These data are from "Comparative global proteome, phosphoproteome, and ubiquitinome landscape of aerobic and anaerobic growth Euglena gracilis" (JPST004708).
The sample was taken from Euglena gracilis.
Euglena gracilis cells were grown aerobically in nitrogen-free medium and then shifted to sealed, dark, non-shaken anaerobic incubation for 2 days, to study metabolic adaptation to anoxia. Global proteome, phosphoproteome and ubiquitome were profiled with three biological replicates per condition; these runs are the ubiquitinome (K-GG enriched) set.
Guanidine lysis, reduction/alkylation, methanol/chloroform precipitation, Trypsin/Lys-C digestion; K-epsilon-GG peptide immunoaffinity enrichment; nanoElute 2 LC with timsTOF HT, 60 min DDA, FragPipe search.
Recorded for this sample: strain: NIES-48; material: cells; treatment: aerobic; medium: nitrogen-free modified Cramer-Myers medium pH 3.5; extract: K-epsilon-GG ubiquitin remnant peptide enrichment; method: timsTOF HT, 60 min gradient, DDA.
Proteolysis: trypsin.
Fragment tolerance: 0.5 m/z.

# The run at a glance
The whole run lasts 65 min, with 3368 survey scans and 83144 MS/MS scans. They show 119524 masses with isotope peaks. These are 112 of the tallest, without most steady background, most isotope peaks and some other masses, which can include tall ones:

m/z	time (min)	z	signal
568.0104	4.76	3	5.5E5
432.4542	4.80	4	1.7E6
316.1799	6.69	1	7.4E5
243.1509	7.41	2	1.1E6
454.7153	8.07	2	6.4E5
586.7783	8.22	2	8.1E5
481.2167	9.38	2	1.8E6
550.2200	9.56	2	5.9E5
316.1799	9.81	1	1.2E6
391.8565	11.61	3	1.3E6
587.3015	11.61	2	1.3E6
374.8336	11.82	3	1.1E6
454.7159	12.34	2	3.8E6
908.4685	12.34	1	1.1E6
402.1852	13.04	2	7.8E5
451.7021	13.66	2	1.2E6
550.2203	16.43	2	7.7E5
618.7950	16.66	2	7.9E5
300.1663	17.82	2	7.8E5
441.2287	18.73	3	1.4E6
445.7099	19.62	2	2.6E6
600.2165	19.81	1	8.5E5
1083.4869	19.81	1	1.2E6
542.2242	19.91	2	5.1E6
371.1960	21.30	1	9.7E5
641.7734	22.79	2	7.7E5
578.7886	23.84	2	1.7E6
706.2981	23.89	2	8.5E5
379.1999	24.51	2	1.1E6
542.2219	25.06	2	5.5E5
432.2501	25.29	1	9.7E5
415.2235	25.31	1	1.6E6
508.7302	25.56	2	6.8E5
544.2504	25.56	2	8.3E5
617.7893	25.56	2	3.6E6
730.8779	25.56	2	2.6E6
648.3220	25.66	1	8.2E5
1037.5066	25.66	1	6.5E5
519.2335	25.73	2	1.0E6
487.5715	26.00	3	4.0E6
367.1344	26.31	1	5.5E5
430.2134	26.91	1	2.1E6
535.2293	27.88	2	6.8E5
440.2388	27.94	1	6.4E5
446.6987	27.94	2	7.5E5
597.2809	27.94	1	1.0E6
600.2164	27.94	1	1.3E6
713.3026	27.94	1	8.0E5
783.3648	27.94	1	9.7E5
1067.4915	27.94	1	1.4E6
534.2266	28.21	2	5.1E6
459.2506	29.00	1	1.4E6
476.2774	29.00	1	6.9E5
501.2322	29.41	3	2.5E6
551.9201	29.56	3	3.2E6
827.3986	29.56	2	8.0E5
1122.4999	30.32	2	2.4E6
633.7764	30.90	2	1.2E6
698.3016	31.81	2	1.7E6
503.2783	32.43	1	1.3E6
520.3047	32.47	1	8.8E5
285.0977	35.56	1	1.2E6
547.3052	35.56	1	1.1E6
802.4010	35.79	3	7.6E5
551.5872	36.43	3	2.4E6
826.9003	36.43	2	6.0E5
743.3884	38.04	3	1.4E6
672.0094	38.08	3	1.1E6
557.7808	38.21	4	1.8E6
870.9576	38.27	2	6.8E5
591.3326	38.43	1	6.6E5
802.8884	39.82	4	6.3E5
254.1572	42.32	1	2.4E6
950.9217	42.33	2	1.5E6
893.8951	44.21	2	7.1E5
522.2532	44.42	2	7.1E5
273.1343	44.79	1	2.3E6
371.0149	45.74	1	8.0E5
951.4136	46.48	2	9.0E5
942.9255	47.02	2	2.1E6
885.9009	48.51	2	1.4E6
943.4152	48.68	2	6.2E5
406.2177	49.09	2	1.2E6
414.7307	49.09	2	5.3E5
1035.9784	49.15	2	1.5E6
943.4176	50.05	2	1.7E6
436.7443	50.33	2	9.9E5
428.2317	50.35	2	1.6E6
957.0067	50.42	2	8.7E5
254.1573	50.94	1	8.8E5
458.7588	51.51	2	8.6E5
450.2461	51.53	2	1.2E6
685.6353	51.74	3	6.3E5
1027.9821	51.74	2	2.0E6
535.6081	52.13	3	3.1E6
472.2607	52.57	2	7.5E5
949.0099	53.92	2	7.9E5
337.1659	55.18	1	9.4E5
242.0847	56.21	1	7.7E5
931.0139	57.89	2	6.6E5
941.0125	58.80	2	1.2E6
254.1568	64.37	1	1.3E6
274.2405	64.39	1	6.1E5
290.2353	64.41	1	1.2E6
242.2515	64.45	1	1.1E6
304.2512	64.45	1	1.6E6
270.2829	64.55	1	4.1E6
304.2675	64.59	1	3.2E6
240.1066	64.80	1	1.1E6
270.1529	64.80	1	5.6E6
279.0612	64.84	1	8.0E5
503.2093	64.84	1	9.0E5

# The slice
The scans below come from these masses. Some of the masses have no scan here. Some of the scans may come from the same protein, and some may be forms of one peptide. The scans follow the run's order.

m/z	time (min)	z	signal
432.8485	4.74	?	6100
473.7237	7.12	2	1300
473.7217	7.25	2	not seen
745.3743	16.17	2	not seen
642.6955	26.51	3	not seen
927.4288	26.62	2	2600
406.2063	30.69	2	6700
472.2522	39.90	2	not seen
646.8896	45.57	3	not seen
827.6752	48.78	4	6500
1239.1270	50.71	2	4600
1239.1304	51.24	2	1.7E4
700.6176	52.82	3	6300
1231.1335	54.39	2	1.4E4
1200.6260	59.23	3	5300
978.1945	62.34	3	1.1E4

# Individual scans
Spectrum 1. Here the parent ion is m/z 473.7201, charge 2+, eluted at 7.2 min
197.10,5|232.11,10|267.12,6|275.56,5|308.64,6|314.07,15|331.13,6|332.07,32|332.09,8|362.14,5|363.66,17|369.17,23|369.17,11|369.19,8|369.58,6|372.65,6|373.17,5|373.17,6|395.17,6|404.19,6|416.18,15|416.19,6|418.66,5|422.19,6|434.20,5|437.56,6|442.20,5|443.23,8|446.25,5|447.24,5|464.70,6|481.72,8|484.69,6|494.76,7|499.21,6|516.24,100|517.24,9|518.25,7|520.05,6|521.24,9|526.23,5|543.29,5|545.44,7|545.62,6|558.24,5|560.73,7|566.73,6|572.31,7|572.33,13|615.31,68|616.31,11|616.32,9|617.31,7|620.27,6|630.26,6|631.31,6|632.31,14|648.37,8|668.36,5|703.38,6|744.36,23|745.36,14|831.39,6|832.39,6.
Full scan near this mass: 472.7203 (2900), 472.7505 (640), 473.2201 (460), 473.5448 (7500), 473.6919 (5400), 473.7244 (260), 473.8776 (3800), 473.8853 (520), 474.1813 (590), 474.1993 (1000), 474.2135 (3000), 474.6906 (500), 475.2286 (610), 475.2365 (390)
Peaks accounted for:
232.11  y2 +GR
369.17  y3 +H
516.24  y4 +F
615.31  y5 +V
744.36  y6 +E
831.39  y7 +S
416.18  y7++
332.07  b3 +DSE
499.21  y4-NH3
363.66  y6-H2O++
314.07  b3-H2O
517.24  y4 M+1
616.31  y5 M+1
745.36  y6 M+1
Candidate: DSEVFHGR
Estimated confidence: confident
Close rivals: none

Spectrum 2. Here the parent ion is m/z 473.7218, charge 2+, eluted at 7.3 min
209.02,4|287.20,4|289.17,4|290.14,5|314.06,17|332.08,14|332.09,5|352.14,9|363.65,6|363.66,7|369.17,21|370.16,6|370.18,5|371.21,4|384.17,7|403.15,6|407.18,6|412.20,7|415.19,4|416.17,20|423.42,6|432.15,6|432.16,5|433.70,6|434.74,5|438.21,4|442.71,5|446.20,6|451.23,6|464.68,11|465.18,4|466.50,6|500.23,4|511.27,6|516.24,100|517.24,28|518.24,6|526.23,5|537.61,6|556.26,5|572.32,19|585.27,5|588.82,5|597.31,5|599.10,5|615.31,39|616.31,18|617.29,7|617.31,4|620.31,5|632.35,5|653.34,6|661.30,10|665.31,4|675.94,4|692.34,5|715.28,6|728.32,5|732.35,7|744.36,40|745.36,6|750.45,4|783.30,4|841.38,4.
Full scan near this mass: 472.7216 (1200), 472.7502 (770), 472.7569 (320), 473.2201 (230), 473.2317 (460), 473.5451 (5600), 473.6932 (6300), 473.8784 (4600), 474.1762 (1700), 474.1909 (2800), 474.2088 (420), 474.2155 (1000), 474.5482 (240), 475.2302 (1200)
The same precursor as scan 1 and at about the same time. Shared peaks include scan 1's b3, y3, y4, y5, y6 and y7++.
Peaks accounted for:
369.17  y3 +HGR
516.24  y4 +F
615.31  y5 +V
744.36  y6 +E
416.17  y7++ +S
332.08  b3 +DSE
715.28  b6 +VFH
352.14  y3-NH3
314.06  b3-H2O
464.68  precursor-H2O++
370.16  y3 M+1
517.24  y4 M+1
616.31  y5 M+1
745.36  y6 M+1
Candidate: DSEVFHGR
Estimated confidence: confident
Close rivals: none

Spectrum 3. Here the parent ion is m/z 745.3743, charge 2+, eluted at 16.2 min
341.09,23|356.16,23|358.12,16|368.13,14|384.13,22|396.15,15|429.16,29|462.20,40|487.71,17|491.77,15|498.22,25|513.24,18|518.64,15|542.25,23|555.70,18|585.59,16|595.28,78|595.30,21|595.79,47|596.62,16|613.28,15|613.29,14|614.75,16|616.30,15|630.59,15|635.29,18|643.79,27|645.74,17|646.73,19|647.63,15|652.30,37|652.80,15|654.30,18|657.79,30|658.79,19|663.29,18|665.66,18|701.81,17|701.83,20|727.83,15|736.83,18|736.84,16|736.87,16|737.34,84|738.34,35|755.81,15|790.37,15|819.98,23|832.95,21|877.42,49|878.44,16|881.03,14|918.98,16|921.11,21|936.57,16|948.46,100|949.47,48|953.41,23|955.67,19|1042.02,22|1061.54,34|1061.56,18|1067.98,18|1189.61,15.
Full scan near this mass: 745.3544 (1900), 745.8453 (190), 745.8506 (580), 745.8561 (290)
Peaks accounted for:
462.20  y4
790.37  y7 +EAK
877.42  y8 +S
948.46  y9 +A
1061.54  y10 +L
1189.61  y12 +GA
595.79  y12++
652.30  y13++ +N
358.12  b3 +WNG
429.16  b4 +A
542.25  b5 +L
613.28  b6 +A
341.09  b3-NH3
595.30  b6-H2O
737.34  precursor-NH3++
878.44  y8 M+1
949.47  y9 M+1
Candidate: WNGALASEAKSAER
Estimated confidence: confident
Close rivals: none

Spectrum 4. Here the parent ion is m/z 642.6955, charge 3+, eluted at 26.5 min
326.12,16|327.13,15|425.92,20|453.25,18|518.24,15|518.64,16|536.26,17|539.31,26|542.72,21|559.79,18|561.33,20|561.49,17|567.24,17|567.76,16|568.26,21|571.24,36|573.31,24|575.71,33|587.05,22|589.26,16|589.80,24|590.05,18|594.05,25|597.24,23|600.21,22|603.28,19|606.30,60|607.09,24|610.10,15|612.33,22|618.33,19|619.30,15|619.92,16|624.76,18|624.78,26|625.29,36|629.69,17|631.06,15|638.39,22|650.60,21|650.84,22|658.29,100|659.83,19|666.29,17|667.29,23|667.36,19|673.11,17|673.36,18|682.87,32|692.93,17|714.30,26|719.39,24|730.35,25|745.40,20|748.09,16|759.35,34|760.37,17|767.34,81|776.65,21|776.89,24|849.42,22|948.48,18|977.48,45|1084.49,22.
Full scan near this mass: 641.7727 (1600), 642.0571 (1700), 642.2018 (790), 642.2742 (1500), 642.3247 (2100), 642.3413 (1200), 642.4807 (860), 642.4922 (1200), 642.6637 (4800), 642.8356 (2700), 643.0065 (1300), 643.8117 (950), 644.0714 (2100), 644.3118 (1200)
Peaks accounted for: no ion series assigned
Candidate: unknown

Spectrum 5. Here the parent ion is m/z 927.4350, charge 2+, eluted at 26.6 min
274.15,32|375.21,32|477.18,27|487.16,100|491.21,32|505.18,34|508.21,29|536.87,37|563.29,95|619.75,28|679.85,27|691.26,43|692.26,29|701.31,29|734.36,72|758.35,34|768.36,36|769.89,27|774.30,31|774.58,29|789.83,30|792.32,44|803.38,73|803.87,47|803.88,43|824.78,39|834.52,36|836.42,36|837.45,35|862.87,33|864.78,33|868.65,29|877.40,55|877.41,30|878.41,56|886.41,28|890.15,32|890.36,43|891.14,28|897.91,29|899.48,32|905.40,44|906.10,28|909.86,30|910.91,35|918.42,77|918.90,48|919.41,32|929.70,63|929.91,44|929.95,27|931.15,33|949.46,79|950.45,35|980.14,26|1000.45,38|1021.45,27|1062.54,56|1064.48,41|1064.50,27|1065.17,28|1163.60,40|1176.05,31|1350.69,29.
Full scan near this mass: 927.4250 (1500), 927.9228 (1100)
Peaks accounted for:
274.15  y2 +VR
375.21  y3 +T
563.29  y5 +ST
734.36  y7 +GN
949.46  y9 +NT
1062.54  y10 +L
1163.60  y11 +T
803.38  y16++
505.18  b6
691.26  b7 +W
792.32  b8 +T
905.40  b9 +L
487.16  b6-H2O
774.30  b8-H2O
477.18  a6
877.41  a9 or y17++
918.42  precursor-H2O++
950.45  y9 M+1
Candidate: TM(+15.99)AGGAWTLNTGNSTTVR
Estimated confidence: confident
Close rivals: none

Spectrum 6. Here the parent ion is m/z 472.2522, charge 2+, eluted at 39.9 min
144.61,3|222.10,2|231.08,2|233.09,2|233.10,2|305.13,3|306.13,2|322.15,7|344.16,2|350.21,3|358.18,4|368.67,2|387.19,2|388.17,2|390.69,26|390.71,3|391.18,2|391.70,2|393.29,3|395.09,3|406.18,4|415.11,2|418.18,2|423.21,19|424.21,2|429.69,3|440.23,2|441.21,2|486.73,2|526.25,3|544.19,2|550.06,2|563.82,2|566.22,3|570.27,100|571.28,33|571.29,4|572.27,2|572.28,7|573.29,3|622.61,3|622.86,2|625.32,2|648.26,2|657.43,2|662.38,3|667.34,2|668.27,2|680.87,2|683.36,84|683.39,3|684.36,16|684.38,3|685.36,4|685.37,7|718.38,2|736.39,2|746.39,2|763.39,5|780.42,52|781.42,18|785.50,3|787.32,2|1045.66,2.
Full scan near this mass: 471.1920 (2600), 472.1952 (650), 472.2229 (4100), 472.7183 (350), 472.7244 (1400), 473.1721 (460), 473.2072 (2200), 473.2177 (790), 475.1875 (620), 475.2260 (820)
Peaks accounted for:
322.15  y2 +FR
423.21  y3 +T
570.27  y4 +F
683.36  y5 +I
780.42  y6 +P
390.69  y6++
305.13  y2-NH3
406.18  y3-NH3
763.39  y6-NH3
233.09  a2
424.21  y3 M+1
571.28  y4 M+1
781.42  y6 M+1
Candidate: YPIFTFR
Estimated confidence: confident
Close rivals: none

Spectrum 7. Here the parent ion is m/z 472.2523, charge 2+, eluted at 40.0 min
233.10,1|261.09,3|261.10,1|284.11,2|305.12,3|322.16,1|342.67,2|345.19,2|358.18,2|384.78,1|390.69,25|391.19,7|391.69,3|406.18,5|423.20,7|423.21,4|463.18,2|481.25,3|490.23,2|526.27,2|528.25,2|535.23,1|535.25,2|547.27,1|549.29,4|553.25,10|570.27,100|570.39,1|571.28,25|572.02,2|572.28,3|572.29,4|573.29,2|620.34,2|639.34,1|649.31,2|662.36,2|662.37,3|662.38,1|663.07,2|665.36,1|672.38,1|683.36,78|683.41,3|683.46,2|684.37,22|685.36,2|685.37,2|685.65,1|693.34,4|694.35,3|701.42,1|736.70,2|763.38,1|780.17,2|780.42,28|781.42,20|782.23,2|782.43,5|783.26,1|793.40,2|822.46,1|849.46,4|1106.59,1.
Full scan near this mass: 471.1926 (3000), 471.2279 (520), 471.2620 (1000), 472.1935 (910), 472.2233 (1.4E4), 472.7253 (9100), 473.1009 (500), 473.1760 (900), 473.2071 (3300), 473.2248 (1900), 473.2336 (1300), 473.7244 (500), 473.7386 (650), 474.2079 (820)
The same precursor as scan 6 and at about the same time. Shared peaks include scan 6's y3, y4, y5, y6 and y6++.
Peaks accounted for:
423.20  y3 +TFR
570.27  y4 +F
683.36  y5 +I
780.42  y6 +P
390.69  y6++
261.09  b2 +YP
305.12  y2-NH3
406.18  y3-NH3
553.25  y4-NH3
Candidate: YPIFTFR
Estimated confidence: confident
Close rivals: none

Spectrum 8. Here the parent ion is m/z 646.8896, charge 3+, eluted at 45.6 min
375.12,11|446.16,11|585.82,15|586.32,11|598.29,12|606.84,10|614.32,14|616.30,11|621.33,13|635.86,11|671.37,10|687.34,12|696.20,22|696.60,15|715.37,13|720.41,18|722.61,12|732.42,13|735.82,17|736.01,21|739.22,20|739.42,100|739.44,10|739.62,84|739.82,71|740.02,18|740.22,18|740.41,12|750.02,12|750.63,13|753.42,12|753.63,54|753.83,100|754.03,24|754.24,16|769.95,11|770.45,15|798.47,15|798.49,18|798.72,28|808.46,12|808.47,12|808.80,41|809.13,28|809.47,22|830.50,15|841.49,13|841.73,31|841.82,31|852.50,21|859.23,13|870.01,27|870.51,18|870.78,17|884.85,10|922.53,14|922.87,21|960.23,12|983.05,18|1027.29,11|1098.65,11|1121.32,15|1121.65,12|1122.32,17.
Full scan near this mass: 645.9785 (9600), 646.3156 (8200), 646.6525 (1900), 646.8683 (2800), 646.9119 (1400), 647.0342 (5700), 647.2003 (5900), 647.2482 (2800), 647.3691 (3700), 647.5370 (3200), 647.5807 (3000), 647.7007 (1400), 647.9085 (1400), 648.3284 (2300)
Peaks accounted for: no ion series assigned
Candidate: no confident match

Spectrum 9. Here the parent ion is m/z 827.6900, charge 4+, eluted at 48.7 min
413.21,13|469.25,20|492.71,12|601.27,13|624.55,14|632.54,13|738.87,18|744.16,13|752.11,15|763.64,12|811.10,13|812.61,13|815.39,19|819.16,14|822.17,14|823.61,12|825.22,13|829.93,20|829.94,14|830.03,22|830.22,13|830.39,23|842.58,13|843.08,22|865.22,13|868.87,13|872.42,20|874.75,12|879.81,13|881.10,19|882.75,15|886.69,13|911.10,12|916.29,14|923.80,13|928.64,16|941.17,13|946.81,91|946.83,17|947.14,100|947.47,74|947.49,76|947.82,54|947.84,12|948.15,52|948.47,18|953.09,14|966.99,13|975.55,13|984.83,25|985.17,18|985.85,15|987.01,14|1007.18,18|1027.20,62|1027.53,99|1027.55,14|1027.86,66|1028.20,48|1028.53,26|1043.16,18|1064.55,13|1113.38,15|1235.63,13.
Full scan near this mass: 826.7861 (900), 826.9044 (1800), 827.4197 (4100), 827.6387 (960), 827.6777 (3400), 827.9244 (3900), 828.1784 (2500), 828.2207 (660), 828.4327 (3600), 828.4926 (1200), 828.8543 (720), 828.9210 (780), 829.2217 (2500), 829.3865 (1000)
Peaks accounted for: no ion series assigned
Candidate: no reliable match

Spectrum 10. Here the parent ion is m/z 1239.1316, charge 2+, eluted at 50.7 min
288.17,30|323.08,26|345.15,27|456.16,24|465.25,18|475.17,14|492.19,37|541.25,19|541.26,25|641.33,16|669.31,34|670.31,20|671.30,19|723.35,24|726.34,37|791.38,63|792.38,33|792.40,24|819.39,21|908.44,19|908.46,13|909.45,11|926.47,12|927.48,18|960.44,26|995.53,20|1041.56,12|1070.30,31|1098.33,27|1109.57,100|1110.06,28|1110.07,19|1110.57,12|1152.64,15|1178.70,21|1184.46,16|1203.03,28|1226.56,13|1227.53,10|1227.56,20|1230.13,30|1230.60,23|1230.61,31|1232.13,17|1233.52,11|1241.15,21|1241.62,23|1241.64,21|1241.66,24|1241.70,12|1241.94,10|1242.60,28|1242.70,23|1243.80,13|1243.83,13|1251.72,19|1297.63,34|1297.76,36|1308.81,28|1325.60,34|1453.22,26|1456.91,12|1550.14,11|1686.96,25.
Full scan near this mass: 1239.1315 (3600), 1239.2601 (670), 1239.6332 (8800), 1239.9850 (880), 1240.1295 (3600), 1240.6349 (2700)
Peaks accounted for:
288.17  y2 +IR
791.38  y6
1226.56  y10
1325.60  y11 +V
1109.57  y20++
541.26  b6
669.31  b7 +Q
726.34  b8 +G
926.47  b10 +SI
1152.64  b12 +LL
1251.72  b13 +V
1686.96  b17
908.44  b10-H2O
641.33  a7
1230.13  precursor-H2O++
792.38  y6 M+1
1227.53  y10 M+1
Candidate: AGMPALQGSILLVSM(+15.99)SNPQYDIR
Estimated confidence: probable
Close rivals: none

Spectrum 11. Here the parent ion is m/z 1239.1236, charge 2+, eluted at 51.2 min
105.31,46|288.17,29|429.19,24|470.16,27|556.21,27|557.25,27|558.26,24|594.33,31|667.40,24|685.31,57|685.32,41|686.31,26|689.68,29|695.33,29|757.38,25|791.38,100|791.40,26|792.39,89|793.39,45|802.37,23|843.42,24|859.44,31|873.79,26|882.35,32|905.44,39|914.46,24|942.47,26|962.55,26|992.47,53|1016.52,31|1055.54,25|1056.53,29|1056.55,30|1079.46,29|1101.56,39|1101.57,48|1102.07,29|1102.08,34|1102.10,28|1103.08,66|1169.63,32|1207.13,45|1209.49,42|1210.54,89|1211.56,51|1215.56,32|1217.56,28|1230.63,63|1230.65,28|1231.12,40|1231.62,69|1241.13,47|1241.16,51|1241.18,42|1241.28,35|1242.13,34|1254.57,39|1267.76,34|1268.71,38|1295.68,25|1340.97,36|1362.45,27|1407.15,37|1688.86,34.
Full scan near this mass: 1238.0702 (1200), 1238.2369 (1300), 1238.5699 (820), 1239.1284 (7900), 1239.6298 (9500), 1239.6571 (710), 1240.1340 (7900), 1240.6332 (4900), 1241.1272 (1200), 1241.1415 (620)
Peaks accounted for:
288.17  y2 +IR
791.38  y6
905.44  y7 +N
992.47  y8 +S
1210.54  y10 +SM
1101.57  y20++
557.25  b6
685.31  b7 +Q
942.47  b10 +GSI
1055.54  b11 +L
1267.76  b13 +LV
667.40  b7-H2O
914.46  a10
1211.56  y10 M+1
Candidate: AGM(+15.99)PALQGSILLVSMSNPQYDIR
Estimated confidence: probable
Close rivals: none

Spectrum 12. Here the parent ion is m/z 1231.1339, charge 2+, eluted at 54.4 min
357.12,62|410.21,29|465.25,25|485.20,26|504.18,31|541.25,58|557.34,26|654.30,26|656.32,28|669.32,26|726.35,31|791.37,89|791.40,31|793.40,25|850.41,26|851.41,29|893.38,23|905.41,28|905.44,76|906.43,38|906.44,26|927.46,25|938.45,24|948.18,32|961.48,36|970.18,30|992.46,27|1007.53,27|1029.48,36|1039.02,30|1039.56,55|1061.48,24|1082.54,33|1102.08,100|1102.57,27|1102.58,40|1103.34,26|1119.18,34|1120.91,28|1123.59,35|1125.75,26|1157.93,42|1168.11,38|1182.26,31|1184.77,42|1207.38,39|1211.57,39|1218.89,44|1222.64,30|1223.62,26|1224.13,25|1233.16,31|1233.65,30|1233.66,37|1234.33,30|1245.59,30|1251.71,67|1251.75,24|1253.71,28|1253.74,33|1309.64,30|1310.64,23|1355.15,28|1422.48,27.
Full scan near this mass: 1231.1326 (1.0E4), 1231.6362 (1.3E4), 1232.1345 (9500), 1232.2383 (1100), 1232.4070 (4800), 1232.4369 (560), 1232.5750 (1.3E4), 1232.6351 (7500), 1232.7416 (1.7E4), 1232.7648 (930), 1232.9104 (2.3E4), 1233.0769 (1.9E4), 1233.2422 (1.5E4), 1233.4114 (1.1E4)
Against scan 11, this peptide measures about 15.98 Da lighter. The peaks in common include that scan's y6, y7 and y8. Shifted by that mass: scan 11's b6 to 541.25, b7 to 669.32, b11 to 1039.56, b13 to 1251.71.
Peaks accounted for:
791.37  y6
905.44  y7 +N
992.46  y8 +S
1123.59  y9 +M
1309.64  y11 +VS
961.48  y17++
1102.08  y20++ +PAL
357.12  b4
541.25  b6 +AL
669.32  b7 +Q
726.35  b8 +G
1039.56  b11 +SIL
1251.71  b13 +LV
410.21  b5-H2O
1233.66  b13-H2O
906.43  y7 M+1
1310.64  y11 M+1
Candidate: AGMPALQGSILLVSMSNPQYDIR
Estimated confidence: confident
Close rivals: none

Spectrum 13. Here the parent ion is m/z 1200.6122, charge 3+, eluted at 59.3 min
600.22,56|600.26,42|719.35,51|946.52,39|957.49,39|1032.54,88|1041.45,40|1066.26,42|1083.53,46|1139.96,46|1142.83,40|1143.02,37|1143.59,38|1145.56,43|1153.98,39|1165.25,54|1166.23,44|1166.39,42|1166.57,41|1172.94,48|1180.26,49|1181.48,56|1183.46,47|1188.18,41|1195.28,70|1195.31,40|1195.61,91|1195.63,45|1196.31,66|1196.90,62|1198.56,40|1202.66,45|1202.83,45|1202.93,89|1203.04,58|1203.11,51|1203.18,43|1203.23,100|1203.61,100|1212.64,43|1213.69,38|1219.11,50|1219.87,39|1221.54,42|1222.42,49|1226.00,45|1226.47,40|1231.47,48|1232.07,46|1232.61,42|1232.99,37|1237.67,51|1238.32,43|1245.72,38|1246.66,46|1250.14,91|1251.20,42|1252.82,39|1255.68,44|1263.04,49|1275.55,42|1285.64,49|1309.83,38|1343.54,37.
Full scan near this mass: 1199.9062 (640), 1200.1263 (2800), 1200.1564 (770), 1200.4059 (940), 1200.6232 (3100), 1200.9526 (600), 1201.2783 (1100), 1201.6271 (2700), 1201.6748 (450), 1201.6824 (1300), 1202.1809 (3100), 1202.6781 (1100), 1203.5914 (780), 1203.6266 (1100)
Peaks accounted for:
1032.54  y9
1195.61  y10 +Y
1166.57  b10
1203.23  b21++
Candidate: TYLQGQNVYVGTSIYFTLDIQYSNLEDLTIK
Estimated confidence: possible
Close rivals: none

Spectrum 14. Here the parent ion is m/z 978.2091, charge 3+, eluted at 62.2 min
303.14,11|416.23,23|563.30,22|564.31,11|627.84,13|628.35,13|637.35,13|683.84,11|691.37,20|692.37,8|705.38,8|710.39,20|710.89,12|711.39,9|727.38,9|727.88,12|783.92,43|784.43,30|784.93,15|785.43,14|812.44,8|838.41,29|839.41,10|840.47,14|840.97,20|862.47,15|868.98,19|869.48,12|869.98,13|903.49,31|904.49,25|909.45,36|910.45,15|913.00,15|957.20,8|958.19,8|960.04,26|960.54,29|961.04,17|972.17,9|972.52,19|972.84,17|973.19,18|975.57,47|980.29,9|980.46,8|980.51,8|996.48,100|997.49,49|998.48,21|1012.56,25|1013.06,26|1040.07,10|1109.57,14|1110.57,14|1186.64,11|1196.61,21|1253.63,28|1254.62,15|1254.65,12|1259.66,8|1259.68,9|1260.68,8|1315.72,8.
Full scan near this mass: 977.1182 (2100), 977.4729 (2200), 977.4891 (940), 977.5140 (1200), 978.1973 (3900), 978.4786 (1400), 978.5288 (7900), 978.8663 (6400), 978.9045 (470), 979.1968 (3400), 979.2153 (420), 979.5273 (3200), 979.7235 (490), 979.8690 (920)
Peaks accounted for:
303.14  y2 +QR
416.23  y3 +I
563.30  y4 +F
691.37  y5 +Q
838.41  y6 +M(+15.99)
909.45  y7 +A
996.48  y8 +S
1109.57  y9 +I
1196.61  y10 +S
1253.63  y11 +G
683.84  y12++ +L
862.47  b8
975.57  b9 +I
710.39  b13++
783.92  b14++ +F
840.97  b15++ +L
868.98  b16++ +G
913.00  b17++ +S
1013.06  b19++ +IS
1259.66  b23++
1315.72  b24++ +I
903.49  b17-H2O++
960.04  b18-H2O++
972.52  precursor-H2O+++
692.37  y5 M+1
839.41  y6 M+1
910.45  y7 M+1
997.49  y8 M+1
1254.62  y11 M+1
Candidate: WLAVHALAIPTVFFLGSISAM(+15.99)QFIQR
Estimated confidence: confident
Close rivals: none

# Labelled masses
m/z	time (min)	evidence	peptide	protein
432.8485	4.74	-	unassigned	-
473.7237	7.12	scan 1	DSEVFHGR	Lhcbm10
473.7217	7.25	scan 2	DSEVFHGR	Lhcbm10
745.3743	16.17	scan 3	WNGALASEAKSAER	Lhcbm10
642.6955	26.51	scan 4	unassigned	-
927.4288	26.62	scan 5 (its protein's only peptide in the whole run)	TM(+15.99)AGGAWTLNTGNSTTVR	60S large subunit ribosomal protein eL43 (A0A7L5NUA1) (rests on one peptide)
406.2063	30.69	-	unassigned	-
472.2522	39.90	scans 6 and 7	YPIFTFR	psbF
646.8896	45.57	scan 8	unassigned	-
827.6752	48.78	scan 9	unassigned	-
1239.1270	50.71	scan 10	AGMPALQGSILLVSM(+15.99)SNPQYDIR	PTBP-E
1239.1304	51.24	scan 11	AGM(+15.99)PALQGSILLVSMSNPQYDIR	PTBP-E
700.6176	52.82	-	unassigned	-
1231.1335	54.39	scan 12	AGMPALQGSILLVSMSNPQYDIR	PTBP-E
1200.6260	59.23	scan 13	TYLQGQNVYVGTSIYFTLDIQYSNLEDLTIK (uncertain)	PTBP-E, if the peptide is right
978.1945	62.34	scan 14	WLAVHALAIPTVFFLGSISAM(+15.99)QFIQR	psbF

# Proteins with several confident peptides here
- Scans 1, 2 and 3: 2 peptides of Chloroplast light-harvesting complex II protein (Lhcbm10, A8HPH1, Euglena gracilis). These scans cover residues 191-198 and 269-282 of its 562 residues.
- Scans 6, 7 and 14: 2 peptides of Cytochrome b559 subunit beta (psbF, P05334, Euglena gracilis). These scans cover residues 9-41 of its 41 residues.